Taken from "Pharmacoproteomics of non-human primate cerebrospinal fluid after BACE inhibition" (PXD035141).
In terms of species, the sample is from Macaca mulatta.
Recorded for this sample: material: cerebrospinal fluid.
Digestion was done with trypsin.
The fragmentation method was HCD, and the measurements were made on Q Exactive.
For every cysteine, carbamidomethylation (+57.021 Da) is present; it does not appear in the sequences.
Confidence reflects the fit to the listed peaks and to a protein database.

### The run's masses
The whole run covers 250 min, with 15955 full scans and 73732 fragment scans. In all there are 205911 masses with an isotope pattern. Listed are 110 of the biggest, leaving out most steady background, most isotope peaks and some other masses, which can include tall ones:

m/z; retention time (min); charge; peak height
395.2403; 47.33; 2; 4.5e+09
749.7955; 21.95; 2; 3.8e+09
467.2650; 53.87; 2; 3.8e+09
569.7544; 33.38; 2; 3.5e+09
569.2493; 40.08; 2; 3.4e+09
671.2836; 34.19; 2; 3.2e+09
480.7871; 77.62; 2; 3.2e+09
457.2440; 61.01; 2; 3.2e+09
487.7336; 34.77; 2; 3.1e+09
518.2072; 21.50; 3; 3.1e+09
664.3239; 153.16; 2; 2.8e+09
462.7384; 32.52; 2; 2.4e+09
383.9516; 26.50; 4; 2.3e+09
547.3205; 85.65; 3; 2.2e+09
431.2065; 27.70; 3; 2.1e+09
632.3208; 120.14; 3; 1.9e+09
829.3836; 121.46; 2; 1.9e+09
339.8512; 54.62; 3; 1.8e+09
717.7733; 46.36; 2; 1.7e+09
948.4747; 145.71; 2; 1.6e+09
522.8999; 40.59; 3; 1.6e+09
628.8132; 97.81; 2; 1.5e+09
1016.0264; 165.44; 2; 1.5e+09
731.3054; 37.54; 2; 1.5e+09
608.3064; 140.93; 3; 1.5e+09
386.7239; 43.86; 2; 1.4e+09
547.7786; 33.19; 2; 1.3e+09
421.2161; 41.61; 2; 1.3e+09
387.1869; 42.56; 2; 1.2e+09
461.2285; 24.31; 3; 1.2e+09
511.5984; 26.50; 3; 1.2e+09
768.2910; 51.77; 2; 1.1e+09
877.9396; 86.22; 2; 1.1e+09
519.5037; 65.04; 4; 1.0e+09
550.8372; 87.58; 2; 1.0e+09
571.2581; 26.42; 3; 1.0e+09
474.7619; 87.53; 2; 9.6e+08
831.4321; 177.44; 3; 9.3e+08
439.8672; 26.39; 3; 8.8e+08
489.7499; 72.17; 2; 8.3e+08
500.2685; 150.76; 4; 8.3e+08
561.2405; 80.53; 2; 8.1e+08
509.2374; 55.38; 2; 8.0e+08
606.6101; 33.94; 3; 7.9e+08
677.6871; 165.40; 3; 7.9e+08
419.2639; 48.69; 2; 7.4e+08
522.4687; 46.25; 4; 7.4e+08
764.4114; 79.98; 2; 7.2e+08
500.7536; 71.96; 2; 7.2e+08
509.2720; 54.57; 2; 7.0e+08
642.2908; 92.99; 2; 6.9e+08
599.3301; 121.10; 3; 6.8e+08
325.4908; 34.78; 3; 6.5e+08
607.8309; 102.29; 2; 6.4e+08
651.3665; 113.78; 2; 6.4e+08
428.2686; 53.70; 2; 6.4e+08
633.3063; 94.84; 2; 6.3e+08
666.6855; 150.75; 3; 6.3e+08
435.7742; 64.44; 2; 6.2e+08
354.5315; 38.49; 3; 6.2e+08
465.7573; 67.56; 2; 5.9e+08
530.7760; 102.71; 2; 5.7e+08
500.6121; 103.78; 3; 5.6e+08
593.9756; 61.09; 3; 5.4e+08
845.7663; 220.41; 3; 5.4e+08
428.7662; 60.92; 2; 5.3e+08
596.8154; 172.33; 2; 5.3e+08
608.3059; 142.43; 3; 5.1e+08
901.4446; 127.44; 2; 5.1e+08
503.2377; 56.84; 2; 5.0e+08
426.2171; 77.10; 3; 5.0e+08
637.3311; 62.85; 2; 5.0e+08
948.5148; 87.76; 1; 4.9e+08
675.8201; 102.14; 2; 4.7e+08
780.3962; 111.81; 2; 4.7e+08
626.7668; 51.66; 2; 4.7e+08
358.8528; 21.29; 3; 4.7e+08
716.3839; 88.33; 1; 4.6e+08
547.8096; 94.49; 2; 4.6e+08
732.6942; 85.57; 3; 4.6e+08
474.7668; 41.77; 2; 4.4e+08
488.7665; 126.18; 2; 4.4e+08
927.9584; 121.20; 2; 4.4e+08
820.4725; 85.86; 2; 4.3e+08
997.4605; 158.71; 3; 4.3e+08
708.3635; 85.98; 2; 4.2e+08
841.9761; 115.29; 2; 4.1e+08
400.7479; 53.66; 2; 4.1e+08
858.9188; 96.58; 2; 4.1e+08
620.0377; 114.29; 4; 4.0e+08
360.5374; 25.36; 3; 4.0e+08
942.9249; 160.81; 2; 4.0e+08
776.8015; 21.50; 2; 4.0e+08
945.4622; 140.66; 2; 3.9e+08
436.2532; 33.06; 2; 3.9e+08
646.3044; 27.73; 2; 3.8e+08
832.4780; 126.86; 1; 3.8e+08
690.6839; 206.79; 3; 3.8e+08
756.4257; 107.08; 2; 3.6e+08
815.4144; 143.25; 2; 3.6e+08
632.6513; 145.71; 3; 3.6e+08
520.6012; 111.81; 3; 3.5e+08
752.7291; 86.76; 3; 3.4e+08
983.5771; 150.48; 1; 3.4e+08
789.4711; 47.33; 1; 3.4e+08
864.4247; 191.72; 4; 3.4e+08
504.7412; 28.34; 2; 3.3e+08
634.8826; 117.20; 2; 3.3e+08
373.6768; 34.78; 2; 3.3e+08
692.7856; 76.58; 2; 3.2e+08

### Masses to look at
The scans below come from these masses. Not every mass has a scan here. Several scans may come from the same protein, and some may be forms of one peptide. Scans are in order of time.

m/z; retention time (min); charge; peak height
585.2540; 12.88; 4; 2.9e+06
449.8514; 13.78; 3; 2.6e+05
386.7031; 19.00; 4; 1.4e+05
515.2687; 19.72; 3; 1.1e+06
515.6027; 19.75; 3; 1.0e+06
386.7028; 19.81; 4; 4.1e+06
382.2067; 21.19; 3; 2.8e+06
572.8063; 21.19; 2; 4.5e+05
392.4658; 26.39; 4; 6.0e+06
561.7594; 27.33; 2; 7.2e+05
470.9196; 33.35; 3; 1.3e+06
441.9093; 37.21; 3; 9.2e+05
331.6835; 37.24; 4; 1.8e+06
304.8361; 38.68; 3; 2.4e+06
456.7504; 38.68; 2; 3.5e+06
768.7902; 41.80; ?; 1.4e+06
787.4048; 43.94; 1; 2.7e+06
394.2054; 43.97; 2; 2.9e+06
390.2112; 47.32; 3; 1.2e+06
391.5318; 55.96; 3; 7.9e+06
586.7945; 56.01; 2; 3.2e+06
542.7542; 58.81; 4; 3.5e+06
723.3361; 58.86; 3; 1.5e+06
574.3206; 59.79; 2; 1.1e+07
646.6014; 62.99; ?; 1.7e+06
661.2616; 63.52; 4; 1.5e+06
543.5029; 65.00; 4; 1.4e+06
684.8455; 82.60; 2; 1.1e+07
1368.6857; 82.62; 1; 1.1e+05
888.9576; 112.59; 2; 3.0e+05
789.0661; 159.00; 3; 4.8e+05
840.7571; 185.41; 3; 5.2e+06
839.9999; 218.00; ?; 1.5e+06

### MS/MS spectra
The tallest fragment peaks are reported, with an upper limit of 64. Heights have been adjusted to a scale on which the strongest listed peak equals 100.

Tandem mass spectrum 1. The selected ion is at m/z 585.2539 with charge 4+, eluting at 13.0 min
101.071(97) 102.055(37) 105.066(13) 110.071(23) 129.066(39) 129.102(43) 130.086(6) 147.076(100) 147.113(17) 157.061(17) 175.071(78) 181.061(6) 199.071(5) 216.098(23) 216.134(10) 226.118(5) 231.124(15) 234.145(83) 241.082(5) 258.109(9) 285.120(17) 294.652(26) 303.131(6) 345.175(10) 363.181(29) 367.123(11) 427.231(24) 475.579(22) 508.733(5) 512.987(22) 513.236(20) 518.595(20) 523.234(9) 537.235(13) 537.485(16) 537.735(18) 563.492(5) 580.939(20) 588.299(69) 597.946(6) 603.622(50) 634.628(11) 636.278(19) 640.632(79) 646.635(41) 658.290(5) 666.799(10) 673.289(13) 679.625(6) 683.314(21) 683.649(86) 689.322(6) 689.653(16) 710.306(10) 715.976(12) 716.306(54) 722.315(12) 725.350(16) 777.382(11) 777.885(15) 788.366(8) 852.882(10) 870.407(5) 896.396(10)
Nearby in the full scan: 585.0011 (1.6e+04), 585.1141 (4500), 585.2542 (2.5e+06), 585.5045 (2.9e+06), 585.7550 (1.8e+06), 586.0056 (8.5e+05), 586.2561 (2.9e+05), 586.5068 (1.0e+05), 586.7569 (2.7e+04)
Interpreted peaks: none made
Assignment: no confident match

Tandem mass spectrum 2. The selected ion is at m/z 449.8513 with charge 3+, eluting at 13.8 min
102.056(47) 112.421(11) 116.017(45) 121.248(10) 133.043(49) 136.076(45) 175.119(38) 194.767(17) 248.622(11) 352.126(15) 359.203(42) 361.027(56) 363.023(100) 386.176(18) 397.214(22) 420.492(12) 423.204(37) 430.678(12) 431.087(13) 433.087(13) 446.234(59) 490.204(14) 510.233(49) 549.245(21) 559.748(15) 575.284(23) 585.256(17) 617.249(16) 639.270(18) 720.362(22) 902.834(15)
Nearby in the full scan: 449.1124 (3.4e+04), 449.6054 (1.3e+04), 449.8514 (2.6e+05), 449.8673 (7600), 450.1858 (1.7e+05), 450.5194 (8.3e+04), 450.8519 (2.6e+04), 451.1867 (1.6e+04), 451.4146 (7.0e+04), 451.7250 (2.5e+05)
Interpreted peaks: 446.234 (y4-64), 133.043 (immonium C(cam)), 510.233 (y4), 102.056 (immonium E), 136.076 (immonium Y), 359.203 (y3-64), 175.119 (y1), 423.204 (y3), 549.245 (b4), 386.176 (b3), 639.270 (y5), 585.256 (y9-64^2), 617.249 (y9^2), 559.748 (y8^2)
Assignment: NDRYCESTM[+15.9949]R
Estimated confidence: secure
Competing matches: none in contention

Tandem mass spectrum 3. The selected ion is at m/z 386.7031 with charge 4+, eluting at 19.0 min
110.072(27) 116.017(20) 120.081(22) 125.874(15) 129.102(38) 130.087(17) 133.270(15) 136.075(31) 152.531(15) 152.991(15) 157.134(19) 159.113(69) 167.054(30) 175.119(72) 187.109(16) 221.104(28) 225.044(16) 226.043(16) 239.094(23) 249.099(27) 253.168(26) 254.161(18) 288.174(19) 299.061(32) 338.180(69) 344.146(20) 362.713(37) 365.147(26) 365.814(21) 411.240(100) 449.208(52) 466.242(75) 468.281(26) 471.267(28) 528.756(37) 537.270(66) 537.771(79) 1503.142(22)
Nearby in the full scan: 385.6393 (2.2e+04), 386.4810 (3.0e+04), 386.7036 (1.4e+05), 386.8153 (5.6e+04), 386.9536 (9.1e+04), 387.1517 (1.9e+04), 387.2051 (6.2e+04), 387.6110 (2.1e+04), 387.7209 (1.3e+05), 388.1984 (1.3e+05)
Interpreted peaks: 411.240 (b8^2), 537.771 (y8^2 iso1), 466.242 (y3), 175.119 (y1), 338.180 (y2), 537.270 (y8^2), 449.208 (y3-17), 528.756 (y8-17^2), 362.713 (b7^2), 136.075 (immonium Y), 471.267 (b5), 253.168 (b2-17), 254.161 (internal PR)
Assignment: LRGGSPRPPCQYR
Estimated confidence: secure
Competing matches: none in contention

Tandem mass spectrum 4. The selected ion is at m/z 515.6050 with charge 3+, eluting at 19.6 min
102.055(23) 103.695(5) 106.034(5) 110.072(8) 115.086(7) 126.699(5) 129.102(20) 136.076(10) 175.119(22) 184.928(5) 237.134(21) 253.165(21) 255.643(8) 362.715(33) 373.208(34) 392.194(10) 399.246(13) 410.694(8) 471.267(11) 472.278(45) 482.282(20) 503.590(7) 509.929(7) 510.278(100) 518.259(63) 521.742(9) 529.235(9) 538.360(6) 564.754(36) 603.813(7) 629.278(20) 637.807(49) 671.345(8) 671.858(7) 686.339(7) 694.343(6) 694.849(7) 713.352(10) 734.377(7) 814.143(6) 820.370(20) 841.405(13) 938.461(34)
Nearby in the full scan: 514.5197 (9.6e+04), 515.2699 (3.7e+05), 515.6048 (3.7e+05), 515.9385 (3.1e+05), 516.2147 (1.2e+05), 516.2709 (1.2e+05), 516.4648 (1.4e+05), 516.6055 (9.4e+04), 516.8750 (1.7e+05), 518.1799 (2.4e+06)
Interpreted peaks: 637.807 (y11^2), 362.715 (b7^2), 175.119 (y1), 253.165 (b2-17), 820.370 (y6), 471.267 (b5), 136.076 (immonium Y), 410.694 (y6^2), 603.813 (b11^2)
Assignment: LRGGSPRPPCQYR selected as M+1
Estimated confidence: favoured
Competing matches: none in contention

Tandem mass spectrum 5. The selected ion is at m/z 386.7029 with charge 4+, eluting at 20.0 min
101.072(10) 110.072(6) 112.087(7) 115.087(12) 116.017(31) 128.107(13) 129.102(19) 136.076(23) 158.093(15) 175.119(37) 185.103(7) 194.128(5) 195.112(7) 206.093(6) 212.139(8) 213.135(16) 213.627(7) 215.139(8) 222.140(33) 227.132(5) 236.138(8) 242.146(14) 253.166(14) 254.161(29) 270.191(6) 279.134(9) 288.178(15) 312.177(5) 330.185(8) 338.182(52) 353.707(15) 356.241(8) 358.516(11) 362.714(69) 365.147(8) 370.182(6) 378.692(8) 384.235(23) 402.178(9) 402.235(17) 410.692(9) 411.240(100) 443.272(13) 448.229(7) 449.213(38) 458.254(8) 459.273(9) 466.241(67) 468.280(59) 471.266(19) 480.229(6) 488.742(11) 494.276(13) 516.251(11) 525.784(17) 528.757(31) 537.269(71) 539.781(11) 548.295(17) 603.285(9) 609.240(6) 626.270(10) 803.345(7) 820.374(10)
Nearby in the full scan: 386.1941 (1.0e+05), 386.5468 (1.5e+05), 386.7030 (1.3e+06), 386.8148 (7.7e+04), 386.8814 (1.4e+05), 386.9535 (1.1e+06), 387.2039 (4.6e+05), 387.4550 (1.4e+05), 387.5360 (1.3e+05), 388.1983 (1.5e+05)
The same precursor as scan 3. Recurring here: that scan's b5, b7^2, b8^2, y1, y2, y3 and y8^2.
Interpreted peaks: 411.240 (b8^2), 537.269 (y8^2), 362.714 (b7^2), 466.241 (y3), 338.182 (y2), 449.213 (y3-17), 175.119 (y1), 528.757 (y8-17^2), 254.161 (internal PR), 384.235 (b4), 136.076 (immonium Y), 471.266 (b5), 402.235 (b8-18^2), 158.093 (y1-17), 353.707 (b7-18^2), 253.166 (b2-17), 242.146 (b7^3), 443.272 (a5), 488.742 (y7^2), 539.781 (b10^2), 358.516 (y8^3), 626.270 (y4), 101.072 (immonium Q), 820.374 (y6), 410.692 (y6^2), 402.178 (y6-17^2), 236.138 (b5^2), 356.241 (a4), 112.087 (immonium R-17), 195.112 (internal PP), 448.229 (y3-18), 803.345 (y6-17), 480.229 (y7-17^2), 270.191 (b2), 609.240 (y4-17), 227.132 (b5-18^2)
Assignment: LRGGSPRPPCQYR
Estimated confidence: secure
Competing matches: none in contention

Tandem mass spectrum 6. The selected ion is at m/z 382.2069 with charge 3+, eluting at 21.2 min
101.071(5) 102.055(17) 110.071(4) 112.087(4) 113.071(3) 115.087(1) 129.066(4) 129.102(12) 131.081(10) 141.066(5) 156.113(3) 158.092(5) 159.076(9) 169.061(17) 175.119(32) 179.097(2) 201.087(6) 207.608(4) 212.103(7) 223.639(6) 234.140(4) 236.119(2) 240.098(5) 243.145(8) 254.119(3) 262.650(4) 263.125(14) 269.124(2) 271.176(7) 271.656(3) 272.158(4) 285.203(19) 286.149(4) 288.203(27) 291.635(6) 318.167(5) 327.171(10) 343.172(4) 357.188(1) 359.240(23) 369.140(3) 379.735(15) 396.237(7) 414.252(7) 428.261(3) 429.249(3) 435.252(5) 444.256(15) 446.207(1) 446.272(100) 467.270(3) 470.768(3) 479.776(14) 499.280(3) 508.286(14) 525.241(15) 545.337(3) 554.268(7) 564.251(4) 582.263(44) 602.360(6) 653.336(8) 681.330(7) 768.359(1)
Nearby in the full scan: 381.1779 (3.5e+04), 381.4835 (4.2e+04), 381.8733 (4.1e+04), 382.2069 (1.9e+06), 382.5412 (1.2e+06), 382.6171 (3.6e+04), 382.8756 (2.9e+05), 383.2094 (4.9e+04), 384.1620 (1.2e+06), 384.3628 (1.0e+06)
Interpreted peaks: 446.272 (y4), 582.263 (b6-18), 175.119 (y1), 288.203 (y2), 359.240 (y3), 102.055 (a1), 169.061 (b2-18), 379.735 (y7^2), 444.256 (y8^2), 525.241 (b5-18), 479.776 (y9^2), 508.286 (y10^2), 263.125 (b5-18^2), 159.076 (a2), 681.330 (b7-18), 271.176 (y2-17), 291.635 (b6-18^2), 201.087 (internal AE), 602.360 (y6), 223.639 (y4^2), 435.252 (y8-18^2), 158.092 (y1-17), 240.098 (b3-18), 101.071 (internal GA-28), 129.066 (internal GA), 286.149 (internal ER), 272.158 (internal SAI), 112.087 (immonium R-17), 343.172 (internal ERG), 369.140 (b4-18), 429.249 (y4-17), 428.261 (y4-18), 499.280 (y10-18^2), 545.337 (y5), 470.768 (y9-18^2), 357.188 (internal AER), 768.359 (b8-18)
Assignment: EGAERGVSAIR
Estimated confidence: secure
Competing matches: none in contention

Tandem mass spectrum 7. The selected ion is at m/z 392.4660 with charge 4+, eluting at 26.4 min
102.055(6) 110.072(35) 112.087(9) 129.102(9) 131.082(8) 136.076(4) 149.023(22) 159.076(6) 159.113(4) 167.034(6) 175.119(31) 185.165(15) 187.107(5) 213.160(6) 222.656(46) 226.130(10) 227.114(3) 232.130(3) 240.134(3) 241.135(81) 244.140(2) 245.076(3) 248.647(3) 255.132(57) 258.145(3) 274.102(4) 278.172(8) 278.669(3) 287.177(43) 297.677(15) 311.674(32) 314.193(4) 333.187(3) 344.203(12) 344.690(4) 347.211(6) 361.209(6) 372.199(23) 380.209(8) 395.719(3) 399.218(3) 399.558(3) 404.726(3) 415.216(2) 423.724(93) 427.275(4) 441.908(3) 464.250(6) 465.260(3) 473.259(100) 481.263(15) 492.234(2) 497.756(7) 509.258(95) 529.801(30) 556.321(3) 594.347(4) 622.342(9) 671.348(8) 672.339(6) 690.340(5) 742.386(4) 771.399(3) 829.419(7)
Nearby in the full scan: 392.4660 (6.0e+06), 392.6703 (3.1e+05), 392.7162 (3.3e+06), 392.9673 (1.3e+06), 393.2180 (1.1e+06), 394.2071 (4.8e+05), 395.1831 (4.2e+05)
Interpreted peaks: 473.259 (y8^2), 509.258 (b5), 423.724 (y7^2), 255.132 (b5^2), 222.656 (y3^2), 287.177 (y4^2), 110.072 (immonium H), 311.674 (b6^2), 175.119 (y1), 529.801 (y9^2), 372.199 (b4), 185.165 (internal LV-28), 481.263 (a5), 344.203 (a4), 226.130 (b2-18), 622.342 (b6), 112.087 (immonium R-17), 278.172 (y4-18^2), 380.209 (y6^2), 131.082 (internal SA-28), 671.348 (y5-17), 497.756 (b10^2), 829.419 (y7-17), 361.209 (b7^2), 159.076 (internal SA), 464.250 (y8-18^2), 213.160 (internal LV), 102.055 (immonium E), 187.107 (internal VS), 314.193 (y2-17), 427.275 (y3-17), 159.113 (internal VS-28), 742.386 (y6-17), 274.102 (internal SAD), 344.690 (y5^2), 594.347 (a6), 227.114 (b2-17), 245.076 (internal DE), 395.719 (b8-18^2), 404.726 (b8^2), 258.145 (internal VSA), 556.321 (y4-17), 240.134 (internal VSA-18), 441.908 (y12^3), 492.234 (b5-17), 244.140 (b2)
Assignment: SRGAHLVSADELRR
Estimated confidence: secure
Competing matches: none in contention

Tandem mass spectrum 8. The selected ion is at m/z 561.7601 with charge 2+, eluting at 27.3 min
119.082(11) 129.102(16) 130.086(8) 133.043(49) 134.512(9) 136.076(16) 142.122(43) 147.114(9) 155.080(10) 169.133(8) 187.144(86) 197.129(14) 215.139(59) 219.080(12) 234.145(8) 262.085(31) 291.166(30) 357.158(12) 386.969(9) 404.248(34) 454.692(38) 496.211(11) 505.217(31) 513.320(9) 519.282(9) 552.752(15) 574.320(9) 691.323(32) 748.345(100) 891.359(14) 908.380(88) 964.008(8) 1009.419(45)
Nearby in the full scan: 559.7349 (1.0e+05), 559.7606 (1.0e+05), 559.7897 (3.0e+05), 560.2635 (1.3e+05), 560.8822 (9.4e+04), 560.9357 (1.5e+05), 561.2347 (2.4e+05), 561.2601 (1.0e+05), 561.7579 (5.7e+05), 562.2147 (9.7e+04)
Interpreted peaks: 748.345 (y8), 908.380 (y9), 187.144 (a2), 215.139 (b2), 133.043 (immonium C(cam)), 1009.419 (y10), 454.692 (y9^2), 404.248 (y4), 691.323 (y7), 262.085 (internal TC), 505.217 (y10^2), 291.166 (y3), 129.102 (y1-18), 552.752 (precursor-18^2), 197.129 (b2-18), 891.359 (y9-17), 357.158 (b3-18), 496.211 (y10-18^2), 147.114 (y1), 519.282 (y5), 234.145 (y2), 130.086 (y1-17)
Assignment: ITCGGDN[+0.9840]IGSK
Estimated confidence: secure
Competing matches: none in contention

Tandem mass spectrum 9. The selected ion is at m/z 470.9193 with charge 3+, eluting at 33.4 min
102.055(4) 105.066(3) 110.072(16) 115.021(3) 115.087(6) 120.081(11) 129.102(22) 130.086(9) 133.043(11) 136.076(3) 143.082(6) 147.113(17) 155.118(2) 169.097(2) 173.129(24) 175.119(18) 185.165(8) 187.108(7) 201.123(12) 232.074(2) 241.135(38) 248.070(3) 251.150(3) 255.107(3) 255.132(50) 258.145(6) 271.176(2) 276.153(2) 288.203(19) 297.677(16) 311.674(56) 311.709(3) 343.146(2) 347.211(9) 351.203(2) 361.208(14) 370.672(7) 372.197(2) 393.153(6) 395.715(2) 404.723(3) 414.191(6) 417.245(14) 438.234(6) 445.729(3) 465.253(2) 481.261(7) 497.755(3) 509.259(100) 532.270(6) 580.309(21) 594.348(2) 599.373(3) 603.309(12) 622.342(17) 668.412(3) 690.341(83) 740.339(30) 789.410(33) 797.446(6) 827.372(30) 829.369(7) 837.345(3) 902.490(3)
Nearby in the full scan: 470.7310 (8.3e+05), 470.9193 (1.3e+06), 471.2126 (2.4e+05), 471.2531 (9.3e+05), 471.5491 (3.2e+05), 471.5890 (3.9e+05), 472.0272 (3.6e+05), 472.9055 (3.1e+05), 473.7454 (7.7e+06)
Compared with scan 7, this peptide measures about 156.10 Da lighter. Shared peaks include that scan's b5, b5^2, b6, b6^2, b7^2, b8^2, b10^2 and y1.
Interpreted peaks: 509.259 (b5), 690.341 (y6), 311.674 (b6^2), 255.132 (b5^2), 789.410 (y7), 288.203 (y2), 175.119 (y1), 622.342 (b6), 110.072 (immonium H), 417.245 (y3), 361.208 (b7^2), 603.309 (y5), 187.108 (internal VS), 481.261 (a5), 532.270 (y4), 258.145 (internal VSA), 102.055 (immonium E), 404.723 (b8^2), 902.490 (y8), 251.150 (internal HL), 497.755 (b10^2), 594.348 (a6), 372.197 (b4), 271.176 (y2-17), 395.715 (b8-18^2), 169.097 (internal VS-18)
Assignment: SRGAHLVSADELR
Estimated confidence: secure
Competing matches: none in contention

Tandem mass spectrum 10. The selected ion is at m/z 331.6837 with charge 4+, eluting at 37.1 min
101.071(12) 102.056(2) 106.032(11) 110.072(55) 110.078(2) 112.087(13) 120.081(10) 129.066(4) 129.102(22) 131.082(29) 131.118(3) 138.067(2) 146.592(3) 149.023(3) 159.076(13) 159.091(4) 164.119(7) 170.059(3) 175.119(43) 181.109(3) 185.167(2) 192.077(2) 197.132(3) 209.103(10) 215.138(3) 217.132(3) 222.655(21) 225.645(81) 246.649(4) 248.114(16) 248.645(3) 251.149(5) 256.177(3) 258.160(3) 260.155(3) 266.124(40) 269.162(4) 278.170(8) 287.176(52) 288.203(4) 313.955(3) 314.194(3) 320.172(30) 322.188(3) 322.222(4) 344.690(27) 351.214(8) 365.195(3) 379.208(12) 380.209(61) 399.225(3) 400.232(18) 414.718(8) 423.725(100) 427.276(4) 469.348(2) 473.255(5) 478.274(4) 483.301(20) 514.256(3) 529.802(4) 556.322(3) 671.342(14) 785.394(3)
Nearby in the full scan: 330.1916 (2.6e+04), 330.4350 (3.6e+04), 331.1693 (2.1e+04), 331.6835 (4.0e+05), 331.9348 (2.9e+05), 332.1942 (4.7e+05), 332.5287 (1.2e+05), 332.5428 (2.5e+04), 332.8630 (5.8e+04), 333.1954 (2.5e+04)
Against scan 7, the neutral mass is about 243.13 Da lighter. The peaks in common include that scan's y1, y3^2, y4^2, y5^2, y6^2, y7^2, y8^2 and y9^2. Moved by the same mass: that scan's b4 to 129.066 (b2 here), b5 to 266.124 (b3 here), b6 to 379.208 (b4 here).
Interpreted peaks: 423.725 (y7^2), 380.209 (y6^2), 110.072 (immonium H), 287.176 (y4^2), 175.119 (y1), 266.124 (b3), 131.082 (internal SA-28), 344.690 (y5^2), 222.655 (y3^2), 248.114 (b3-18), 671.342 (y5-17), 159.076 (internal SA), 112.087 (immonium R-17), 101.071 (a2), 379.208 (b4), 209.103 (internal AH), 278.170 (y4-18^2), 351.214 (a4), 414.718 (y7-18^2), 473.255 (y8^2), 251.149 (internal HL), 529.802 (y9^2), 427.276 (y3-17), 129.066 (b2), 478.274 (b5), 399.225 (y10^3), 181.109 (internal AH-28), 322.188 (internal AHL), 314.194 (y2-17), 556.322 (y4-17), 102.056 (immonium E)
Assignment: GAHLVSADELRR
Estimated confidence: secure
Competing matches: none in contention

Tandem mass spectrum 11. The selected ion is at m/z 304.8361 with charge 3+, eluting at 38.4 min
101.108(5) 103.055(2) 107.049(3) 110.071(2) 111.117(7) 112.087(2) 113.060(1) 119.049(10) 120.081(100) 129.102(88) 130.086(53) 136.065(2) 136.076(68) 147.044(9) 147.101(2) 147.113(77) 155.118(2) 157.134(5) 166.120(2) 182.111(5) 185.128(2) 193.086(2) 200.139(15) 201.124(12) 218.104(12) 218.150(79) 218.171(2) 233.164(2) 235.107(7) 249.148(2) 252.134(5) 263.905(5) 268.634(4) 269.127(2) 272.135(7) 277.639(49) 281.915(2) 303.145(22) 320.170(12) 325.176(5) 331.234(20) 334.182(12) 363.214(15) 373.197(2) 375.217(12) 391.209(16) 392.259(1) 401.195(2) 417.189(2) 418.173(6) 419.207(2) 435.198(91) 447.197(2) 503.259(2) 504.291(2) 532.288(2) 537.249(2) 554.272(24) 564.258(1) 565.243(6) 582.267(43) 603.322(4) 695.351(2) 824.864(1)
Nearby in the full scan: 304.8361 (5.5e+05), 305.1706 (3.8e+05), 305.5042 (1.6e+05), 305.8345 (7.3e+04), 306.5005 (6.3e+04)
Interpreted peaks: 120.081 (immonium F), 435.198 (b3), 129.102 (y1-18), 218.150 (y2), 147.113 (y1), 136.076 (immonium Y), 130.086 (y1-17), 582.267 (b4), 554.272 (a4), 303.145 (b2-17), 331.234 (y3), 200.139 (y2-18), 320.170 (b2), 375.217 (y6^2), 218.104 (b3^2), 201.124 (y2-17), 272.135 (internal RD), 418.173 (b3-17), 565.243 (b4-17), 101.108 (immonium K), 157.134 (internal LA-28), 166.120 (y3^2), 112.087 (immonium R-17), 419.207 (internal RDF), 185.128 (internal LA), 532.288 (internal RDFL), 417.189 (b3-18), 695.351 (b5), 564.258 (b4-18)
Assignment: YRDFLAK
Estimated confidence: secure
Competing matches: none in contention

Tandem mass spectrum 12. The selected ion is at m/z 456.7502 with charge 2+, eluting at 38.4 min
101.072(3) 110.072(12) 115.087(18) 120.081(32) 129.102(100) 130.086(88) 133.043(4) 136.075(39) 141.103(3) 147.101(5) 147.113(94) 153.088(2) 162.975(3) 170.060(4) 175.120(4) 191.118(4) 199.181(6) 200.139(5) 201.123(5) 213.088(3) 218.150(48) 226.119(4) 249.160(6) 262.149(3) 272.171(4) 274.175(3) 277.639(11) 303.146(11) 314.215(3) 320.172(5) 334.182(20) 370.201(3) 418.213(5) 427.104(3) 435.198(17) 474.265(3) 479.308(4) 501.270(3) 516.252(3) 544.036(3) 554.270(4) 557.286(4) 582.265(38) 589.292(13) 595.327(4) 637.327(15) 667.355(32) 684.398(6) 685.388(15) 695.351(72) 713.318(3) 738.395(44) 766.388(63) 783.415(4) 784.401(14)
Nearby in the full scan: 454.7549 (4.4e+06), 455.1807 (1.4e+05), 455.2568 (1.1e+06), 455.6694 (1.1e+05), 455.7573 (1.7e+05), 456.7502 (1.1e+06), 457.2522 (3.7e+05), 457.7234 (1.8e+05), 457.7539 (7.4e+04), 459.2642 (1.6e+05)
Same neutral mass as scan 11, in a different charge state and at about the same time. Shared peaks include that scan's b2, b3, b4, b5, y1 and y2.
Interpreted peaks: 129.102 (y1-18), 147.113 (y1), 130.086 (y1-17), 695.351 (b5), 766.388 (b6), 218.150 (y2), 738.395 (a6), 136.075 (immonium Y), 582.265 (b4), 667.355 (a5), 120.081 (immonium F), 435.198 (b3), 303.146 (b2-17), 200.139 (y2-18), 320.172 (b2), 201.123 (y2-17), 554.270 (a4)
Assignment: YRDFLAK
Estimated confidence: probable
Competing matches: none in contention

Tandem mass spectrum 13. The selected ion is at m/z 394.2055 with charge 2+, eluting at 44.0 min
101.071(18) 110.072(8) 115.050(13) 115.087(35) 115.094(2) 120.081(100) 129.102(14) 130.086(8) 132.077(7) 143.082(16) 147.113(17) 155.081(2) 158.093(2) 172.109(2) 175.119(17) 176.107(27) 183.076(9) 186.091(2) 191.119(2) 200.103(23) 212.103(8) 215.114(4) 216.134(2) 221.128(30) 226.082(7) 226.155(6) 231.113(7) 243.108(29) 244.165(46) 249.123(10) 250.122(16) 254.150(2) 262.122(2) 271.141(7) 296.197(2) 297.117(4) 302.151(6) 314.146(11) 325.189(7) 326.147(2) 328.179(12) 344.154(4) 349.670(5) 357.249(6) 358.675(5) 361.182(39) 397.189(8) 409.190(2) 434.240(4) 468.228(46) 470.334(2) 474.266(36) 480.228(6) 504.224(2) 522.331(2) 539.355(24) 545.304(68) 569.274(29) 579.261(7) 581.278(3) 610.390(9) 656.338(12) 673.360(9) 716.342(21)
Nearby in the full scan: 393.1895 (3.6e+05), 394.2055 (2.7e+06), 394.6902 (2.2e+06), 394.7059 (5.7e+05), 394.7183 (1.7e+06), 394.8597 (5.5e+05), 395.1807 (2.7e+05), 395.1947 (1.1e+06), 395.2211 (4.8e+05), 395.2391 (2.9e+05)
Interpreted peaks: 545.304 (y5), 361.182 (y3), 474.266 (y4), 243.108 (b2), 101.071 (immonium Q), 175.119 (y1), 115.050 (b1), 656.338 (y6-17), 328.179 (y6-18^2), 314.146 (b3), 673.360 (y6), 226.082 (b2-17), 297.117 (b3-17), 344.154 (y3-17), 215.114 (a2), 158.093 (y1-17)
Assignment: [+43.0058]-AQALGER
Estimated confidence: probable
Competing matches: none in contention

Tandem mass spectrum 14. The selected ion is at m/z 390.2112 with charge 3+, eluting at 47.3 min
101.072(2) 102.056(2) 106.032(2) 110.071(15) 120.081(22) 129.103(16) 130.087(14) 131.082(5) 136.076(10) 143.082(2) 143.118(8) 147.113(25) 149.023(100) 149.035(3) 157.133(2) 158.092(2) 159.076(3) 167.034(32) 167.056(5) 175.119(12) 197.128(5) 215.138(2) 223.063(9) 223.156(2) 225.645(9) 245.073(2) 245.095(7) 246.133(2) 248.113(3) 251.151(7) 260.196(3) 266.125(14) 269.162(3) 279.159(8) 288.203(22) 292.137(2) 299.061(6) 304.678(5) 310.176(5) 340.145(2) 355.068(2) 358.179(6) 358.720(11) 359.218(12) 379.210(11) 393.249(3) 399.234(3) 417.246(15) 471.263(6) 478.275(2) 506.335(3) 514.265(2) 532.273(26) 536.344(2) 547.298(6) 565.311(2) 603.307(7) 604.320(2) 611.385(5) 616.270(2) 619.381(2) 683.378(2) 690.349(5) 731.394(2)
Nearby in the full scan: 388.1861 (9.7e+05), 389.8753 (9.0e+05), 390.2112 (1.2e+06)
Interpreted peaks: 532.273 (y4), 288.203 (y2), 417.246 (y3), 110.071 (immonium H), 266.125 (b3), 175.119 (y1), 379.210 (b4), 603.307 (y5), 547.298 (b6-18), 690.349 (y6), 248.113 (b3-18), 399.234 (y3-18), 478.275 (b5), 158.092 (y1-17), 101.072 (a2), 565.311 (b6), 514.265 (y4-18), 102.056 (immonium E)
Assignment: GAHLVSADELR selected as M+1
Estimated confidence: secure
Competing matches: none in contention

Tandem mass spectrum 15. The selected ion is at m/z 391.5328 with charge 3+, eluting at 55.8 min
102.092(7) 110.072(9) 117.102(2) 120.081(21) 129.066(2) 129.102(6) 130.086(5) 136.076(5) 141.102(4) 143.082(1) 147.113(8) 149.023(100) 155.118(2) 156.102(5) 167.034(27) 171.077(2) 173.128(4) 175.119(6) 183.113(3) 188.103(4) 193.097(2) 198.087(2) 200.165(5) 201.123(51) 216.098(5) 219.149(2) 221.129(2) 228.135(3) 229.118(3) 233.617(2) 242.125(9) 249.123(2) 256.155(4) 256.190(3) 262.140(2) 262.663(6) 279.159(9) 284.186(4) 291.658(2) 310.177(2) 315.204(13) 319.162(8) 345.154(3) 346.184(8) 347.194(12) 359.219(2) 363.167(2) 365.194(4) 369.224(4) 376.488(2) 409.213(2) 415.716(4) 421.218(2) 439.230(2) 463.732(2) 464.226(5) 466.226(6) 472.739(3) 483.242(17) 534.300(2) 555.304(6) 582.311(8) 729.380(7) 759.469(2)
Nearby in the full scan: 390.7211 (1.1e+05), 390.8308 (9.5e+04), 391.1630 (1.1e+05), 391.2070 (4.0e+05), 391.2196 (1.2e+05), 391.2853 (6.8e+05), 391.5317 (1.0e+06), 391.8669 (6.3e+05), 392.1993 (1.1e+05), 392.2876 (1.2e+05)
Interpreted peaks: 201.123 (a2), 120.081 (immonium F), 483.242 (y4), 242.125 (y4^2), 110.072 (immonium H), 582.311 (y5), 346.184 (y3), 729.380 (y6), 175.119 (y1), 464.226 (y8-17^2), 415.716 (y7^2), 365.194 (y6^2), 472.739 (y8^2), 345.154 (internal NTF-18), 229.118 (b2), 363.167 (internal NTF), 463.732 (y8-18^2), 291.658 (y5^2)
Assignment: DINTFVHGNR
Estimated confidence: secure
Competing matches: none in contention

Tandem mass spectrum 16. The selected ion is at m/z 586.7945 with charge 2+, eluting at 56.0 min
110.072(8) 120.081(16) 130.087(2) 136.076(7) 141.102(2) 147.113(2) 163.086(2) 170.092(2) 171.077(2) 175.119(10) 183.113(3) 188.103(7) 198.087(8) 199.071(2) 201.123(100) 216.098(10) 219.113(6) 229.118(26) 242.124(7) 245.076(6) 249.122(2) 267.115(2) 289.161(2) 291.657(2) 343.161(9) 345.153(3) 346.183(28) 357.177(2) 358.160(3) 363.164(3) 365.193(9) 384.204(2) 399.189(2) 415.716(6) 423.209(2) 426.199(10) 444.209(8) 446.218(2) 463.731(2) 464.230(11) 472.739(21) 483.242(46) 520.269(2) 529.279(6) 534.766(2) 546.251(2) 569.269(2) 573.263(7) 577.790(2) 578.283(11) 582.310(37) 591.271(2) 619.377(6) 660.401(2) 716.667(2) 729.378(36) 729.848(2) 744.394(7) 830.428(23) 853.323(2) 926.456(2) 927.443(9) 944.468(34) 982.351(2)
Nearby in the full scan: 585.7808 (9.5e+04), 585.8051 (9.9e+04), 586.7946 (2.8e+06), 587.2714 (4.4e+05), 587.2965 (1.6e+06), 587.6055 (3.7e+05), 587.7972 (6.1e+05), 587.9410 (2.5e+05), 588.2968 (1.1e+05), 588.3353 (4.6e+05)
The same neutral mass as scan 15, in a different charge state and at about the same time. Recurring here: scan 15's y3, y4, y5, y5^2, y6, y6^2, y7^2 and y8^2.
Interpreted peaks: 201.123 (a2), 483.242 (y4), 582.310 (y5), 729.378 (y6), 944.468 (y8), 346.183 (y3), 229.118 (b2), 830.428 (y7), 472.739 (y8^2), 120.081 (immonium F), 578.283 (precursor-17^2), 216.098 (internal NT), 426.199 (b4-18), 175.119 (y1), 365.193 (y6^2), 343.161 (b3), 927.443 (y8-17), 444.209 (b4), 198.087 (internal NT-18), 110.072 (immonium H), 573.263 (b5-18), 188.103 (internal NT-28), 415.716 (y7^2), 529.279 (y9^2), 345.153 (internal NTF-18), 363.164 (internal NTF), 463.731 (y8-18^2), 577.790 (precursor-18^2), 289.161 (y2), 249.122 (internal TF), 384.204 (internal FVH), 591.271 (b5), 291.657 (y5^2), 926.456 (y8-18)
Assignment: DINTFVHGNR
Estimated confidence: secure
Competing matches: none in contention

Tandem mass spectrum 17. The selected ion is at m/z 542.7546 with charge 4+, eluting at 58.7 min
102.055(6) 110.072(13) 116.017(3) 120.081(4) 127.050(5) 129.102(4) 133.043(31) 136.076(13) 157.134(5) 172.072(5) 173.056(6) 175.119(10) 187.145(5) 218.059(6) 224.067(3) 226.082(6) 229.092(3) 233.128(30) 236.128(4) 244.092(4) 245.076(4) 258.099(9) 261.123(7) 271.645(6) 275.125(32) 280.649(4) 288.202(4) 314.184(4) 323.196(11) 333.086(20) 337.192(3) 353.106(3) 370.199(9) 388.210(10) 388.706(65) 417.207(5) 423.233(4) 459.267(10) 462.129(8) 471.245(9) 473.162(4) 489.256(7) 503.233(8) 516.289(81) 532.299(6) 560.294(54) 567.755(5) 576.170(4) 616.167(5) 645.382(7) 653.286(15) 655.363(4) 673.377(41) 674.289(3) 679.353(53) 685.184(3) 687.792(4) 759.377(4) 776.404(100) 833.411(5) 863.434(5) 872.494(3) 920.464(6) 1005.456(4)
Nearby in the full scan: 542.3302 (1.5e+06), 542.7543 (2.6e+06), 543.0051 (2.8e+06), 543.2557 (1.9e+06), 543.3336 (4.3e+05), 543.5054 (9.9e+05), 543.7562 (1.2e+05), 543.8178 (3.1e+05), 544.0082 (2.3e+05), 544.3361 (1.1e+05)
Interpreted peaks: 776.404 (y7), 516.289 (y5), 388.706 (y7^2), 560.294 (b5), 679.353 (y6), 673.377 (b6), 275.125 (b2), 133.043 (immonium C(cam)), 233.128 (internal PY-28), 333.086 (internal CGD), 653.286 (b12^2), 110.072 (immonium H), 136.076 (immonium Y), 459.267 (y4), 388.210 (b3), 175.119 (y1), 370.199 (b3-18), 471.245 (b4-18), 462.129 (internal CGDE), 503.233 (b9^2), 261.123 (internal PY), 489.256 (b4), 645.382 (a6), 532.299 (a5), 173.056 (internal GD), 102.055 (immonium E), 920.464 (y9), 218.059 (internal CG), 271.645 (b5-18^2), 226.082 (internal EN-18), 172.072 (internal NG), 833.411 (b7), 863.434 (y8), 567.755 (b10^2), 417.207 (b7^2), 687.792 (b13-18^2), 280.649 (b5^2), 244.092 (internal EN), 236.128 (b4-18^2), 759.377 (y7-17), 245.076 (internal DE), 655.363 (b6-18), 1005.456 (b9), 288.202 (y2), 423.233 (internal HITA), 229.092 (internal GGN), 337.192 (b6^2)
Assignment: HHITAICGDENGSPYGGNLR
Estimated confidence: secure
Competing matches: none in contention

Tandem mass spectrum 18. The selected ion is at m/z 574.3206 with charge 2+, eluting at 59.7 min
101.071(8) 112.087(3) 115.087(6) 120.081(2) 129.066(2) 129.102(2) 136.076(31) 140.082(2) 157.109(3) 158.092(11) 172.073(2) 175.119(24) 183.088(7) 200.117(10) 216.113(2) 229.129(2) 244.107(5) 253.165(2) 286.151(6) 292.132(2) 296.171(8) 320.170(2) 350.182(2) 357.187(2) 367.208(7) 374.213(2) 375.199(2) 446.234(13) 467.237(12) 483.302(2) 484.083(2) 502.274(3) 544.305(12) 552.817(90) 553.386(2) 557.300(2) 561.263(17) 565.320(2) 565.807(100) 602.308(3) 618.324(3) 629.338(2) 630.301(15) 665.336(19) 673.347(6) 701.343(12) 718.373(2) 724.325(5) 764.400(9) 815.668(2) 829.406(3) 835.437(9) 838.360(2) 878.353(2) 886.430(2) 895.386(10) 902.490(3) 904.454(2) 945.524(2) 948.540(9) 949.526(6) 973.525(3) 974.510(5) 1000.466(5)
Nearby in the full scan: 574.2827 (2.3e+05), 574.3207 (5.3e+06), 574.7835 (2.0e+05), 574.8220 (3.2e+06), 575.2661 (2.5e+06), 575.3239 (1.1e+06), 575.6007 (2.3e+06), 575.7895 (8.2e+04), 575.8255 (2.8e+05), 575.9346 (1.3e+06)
Interpreted peaks: 565.807 (precursor-17^2), 136.076 (immonium Y), 175.119 (y1), 665.336 (y6), 158.092 (y1-17), 200.117 (b1), 948.540 (y9), 835.437 (y8), 764.400 (y7), 101.071 (immonium Q), 296.171 (b2-17), 367.208 (b3-17), 286.151 (y3-17), 973.525 (b9), 112.087 (immonium R-17), 902.490 (b8), 502.274 (y5), 157.109 (y1-18), 565.320 (precursor-18^2), 357.187 (y4-17), 945.524 (a9), 129.066 (internal AG), 229.129 (y2-17), 374.213 (y4), 483.302 (b4), 629.338 (b5-17)
Assignment: [+43.0058]-RLAVYQAGAR
Estimated confidence: probable
Competing matches: none in contention

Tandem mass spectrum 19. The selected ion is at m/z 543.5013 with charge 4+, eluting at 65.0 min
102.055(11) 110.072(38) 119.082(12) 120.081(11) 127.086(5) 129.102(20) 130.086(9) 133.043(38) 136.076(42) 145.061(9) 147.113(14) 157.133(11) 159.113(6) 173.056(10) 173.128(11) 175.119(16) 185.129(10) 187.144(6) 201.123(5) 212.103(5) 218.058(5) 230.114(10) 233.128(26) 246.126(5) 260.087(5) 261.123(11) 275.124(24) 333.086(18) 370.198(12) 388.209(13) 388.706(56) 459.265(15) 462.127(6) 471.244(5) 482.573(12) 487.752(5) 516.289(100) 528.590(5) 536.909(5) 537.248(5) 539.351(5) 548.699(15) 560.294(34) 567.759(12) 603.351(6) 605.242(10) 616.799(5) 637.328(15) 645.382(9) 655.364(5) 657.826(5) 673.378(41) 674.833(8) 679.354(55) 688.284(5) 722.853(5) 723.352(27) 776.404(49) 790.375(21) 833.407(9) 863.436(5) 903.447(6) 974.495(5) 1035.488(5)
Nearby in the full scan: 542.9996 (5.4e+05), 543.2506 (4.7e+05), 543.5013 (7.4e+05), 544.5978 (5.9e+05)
Interpreted peaks: 516.289 (y5), 388.706 (y7^2), 679.354 (y6), 776.404 (y7), 136.076 (immonium Y), 673.378 (b6), 110.072 (immonium H), 133.043 (immonium C(cam)), 560.294 (b5), 233.128 (internal PY-28), 275.124 (b2), 333.086 (internal CGD), 175.119 (y1), 459.265 (y4), 388.209 (b3), 370.198 (b3-18), 567.759 (b10^2), 157.133 (internal AI-28), 261.123 (internal PY), 102.055 (immonium E), 173.056 (internal GD), 185.129 (internal AI), 145.061 (internal GS), 833.407 (b7), 645.382 (a6), 462.127 (internal CGDE), 688.284 (b13-18^2), 1035.488 (y10), 218.058 (internal CG), 655.364 (b6-18), 260.087 (internal N[+0.9840]GS), 863.436 (y8), 471.244 (b4-18)
Assignment: HHITAICGDEN[+0.9840]GSPYGGNLR selected as M+2
Estimated confidence: probable
Competing matches: none in contention

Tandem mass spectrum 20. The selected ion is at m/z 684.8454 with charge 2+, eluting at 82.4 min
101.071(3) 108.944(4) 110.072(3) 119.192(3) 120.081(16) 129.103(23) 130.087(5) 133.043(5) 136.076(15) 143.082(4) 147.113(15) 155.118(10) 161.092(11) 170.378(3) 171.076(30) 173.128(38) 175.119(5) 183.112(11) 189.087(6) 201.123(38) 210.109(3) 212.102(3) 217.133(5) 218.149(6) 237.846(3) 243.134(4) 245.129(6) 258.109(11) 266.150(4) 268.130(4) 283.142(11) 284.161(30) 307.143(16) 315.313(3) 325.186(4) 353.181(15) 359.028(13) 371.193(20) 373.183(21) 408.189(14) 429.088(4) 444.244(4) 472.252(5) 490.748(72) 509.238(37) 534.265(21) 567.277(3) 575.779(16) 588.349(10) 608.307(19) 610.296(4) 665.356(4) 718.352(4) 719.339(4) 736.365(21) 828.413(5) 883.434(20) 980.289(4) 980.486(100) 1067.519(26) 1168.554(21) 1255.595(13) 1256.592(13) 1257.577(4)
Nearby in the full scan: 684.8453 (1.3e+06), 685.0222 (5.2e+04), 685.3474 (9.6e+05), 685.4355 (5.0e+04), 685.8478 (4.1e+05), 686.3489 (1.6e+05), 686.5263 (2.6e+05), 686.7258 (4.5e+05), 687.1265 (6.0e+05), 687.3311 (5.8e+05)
Interpreted peaks: 980.486 (y8), 490.748 (y8^2), 173.128 (a2), 201.123 (b2), 509.238 (y4), 284.161 (b3-18), 171.076 (internal ST-18), 1067.519 (y9), 129.103 (y1-18), 736.365 (y6), 534.265 (y9^2), 883.434 (y7), 371.193 (b4-18), 608.307 (y5), 120.081 (immonium F), 575.779 (y10-18^2), 307.143 (y2), 147.113 (y1), 408.189 (y3), 1256.592 (y11 iso1), 1255.595 (y11), 183.112 (b2-18), 161.092 (internal ST-28), 189.087 (internal ST), 245.129 (internal PF), 130.087 (y1-17), 217.133 (internal PF-28), 133.043 (immonium C(cam)), 472.252 (internal PFQV), 719.339 (y6-17), 718.352 (y6-18), 101.071 (immonium Q)
Assignment: ISTSPFQVTTCK
Estimated confidence: secure
Competing matches: none in contention

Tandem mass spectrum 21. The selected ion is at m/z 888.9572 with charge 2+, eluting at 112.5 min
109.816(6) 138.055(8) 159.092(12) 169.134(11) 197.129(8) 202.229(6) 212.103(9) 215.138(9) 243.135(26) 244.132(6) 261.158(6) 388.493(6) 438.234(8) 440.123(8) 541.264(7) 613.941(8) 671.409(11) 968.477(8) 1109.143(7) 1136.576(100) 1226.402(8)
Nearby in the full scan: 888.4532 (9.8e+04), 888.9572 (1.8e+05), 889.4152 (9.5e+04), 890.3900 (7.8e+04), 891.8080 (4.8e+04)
Interpreted peaks: 1136.576 (y11), 243.135 (b2), 169.134 (internal PV-28), 215.138 (a2), 212.103 (internal NP), 197.129 (internal PV), 541.264 (b5)
Assignment: IESNPVPGGTYGALCIK selected as M+1
Estimated confidence: uncertain
Competing matches: none in contention

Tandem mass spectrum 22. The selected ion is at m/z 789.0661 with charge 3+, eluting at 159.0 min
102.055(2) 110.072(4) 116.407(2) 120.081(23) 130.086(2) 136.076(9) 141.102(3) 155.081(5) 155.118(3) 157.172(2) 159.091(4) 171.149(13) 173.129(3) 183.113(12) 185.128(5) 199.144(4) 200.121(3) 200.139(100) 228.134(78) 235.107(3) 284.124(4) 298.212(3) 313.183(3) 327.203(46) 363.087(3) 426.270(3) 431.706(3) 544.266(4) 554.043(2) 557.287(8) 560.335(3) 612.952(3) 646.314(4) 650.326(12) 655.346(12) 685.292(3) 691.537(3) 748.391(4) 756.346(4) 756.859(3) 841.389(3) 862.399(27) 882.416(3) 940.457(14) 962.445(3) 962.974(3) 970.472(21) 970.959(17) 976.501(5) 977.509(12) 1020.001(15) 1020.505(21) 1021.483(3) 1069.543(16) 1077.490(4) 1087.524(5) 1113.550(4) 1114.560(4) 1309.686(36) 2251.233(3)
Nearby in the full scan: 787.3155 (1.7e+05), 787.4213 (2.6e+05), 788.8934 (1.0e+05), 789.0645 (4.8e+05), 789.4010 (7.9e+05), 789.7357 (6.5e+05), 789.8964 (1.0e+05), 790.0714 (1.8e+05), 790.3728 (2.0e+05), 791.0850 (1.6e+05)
Interpreted peaks: 200.139 (a2), 228.134 (b2), 327.203 (b3), 1309.686 (y11), 120.081 (immonium F), 1020.505 (y18^2 iso1), 970.472 (y17^2), 1069.543 (y19^2), 1020.001 (y18^2), 171.149 (internal VV-28), 655.346 (y11^2), 557.287 (y9^2), 976.501 (y8), 748.391 (y6), 1114.560 (y9 iso1), 1113.550 (y9), 199.144 (internal VV), 110.072 (immonium H), 426.270 (b4), 102.055 (immonium E)
Assignment: NIVVGCENGLPVHLDESIFRP
Estimated confidence: probable
Competing matches: none in contention

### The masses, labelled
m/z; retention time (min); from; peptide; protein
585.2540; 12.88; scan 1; no label; -
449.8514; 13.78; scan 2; NDRYCESTM[+15.9949]R; ANG
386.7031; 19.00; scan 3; LRGGSPRPPCQYR; ANG
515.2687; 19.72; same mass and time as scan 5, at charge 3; LRGGSPRPPCQYR; ANG
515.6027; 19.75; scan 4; LRGGSPRPPCQYR selected as M+1 (uncertain); ANG, if the peptide is right
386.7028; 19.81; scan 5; LRGGSPRPPCQYR; ANG
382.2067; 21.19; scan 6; EGAERGVSAIR; APOE
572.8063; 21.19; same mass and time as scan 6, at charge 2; EGAERGVSAIR; APOE
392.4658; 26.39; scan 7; SRGAHLVSADELRR; SUSD5
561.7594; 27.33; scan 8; ITCGGDN[+0.9840]IGSK; Anti-quaternary epitope monoclonal antibody light chain (F1D888)
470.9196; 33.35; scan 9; SRGAHLVSADELR; SUSD5
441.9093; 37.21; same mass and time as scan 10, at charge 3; GAHLVSADELRR; SUSD5
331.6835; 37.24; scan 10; GAHLVSADELRR; SUSD5
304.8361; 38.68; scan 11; YRDFLAK; ANG
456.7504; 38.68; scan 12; YRDFLAK; ANG
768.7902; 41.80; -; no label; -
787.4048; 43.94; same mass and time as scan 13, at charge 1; [+43.0058]-AQALGER; APOE
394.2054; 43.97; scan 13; [+43.0058]-AQALGER; APOE
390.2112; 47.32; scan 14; GAHLVSADELR selected as M+1; SUSD5
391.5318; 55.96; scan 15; DINTFVHGNR; ANG
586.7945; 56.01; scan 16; DINTFVHGNR; ANG
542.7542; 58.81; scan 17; HHITAICGDENGSPYGGNLR; ANG
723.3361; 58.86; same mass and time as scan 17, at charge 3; HHITAICGDENGSPYGGNLR; ANG
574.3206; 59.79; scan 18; [+43.0058]-RLAVYQAGAR; APOE
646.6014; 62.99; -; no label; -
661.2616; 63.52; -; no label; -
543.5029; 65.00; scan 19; HHITAICGDEN[+0.9840]GSPYGGNLR selected as M+2; ANG
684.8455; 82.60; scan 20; ISTSPFQVTTCK; ANG
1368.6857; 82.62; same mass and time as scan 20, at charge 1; ISTSPFQVTTCK; ANG
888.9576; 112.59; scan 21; IESNPVPGGTYGALCIK selected as M+1 (uncertain); SUSD5, if the peptide is right
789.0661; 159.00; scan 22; NIVVGCENGLPVHLDESIFRP; ANG
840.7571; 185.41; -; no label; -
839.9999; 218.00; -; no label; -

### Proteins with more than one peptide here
- Scans 2, 3, 5, 11, 12, 15, 16, 17, 19, 20 and 22: 7 peptides of Angiogenin (ANG, Q8WN63). These scans cover residues 30-36, 46-55, 65-119 and 126-146 of its 146 residues. Scan 4 may belong here too.
- Scans 6, 13 and 18: 3 peptides of Apolipoprotein E (APOE, I2CYL7). These scans cover residues 176-196 and 225-231 of its 317 residues.
- Scans 7, 9, 10 and 14: 4 peptides of Sushi domain containing 5 (SUSD5, F7AR46). These scans cover residues 63-76 of its 629 residues. Scan 21 may belong here too.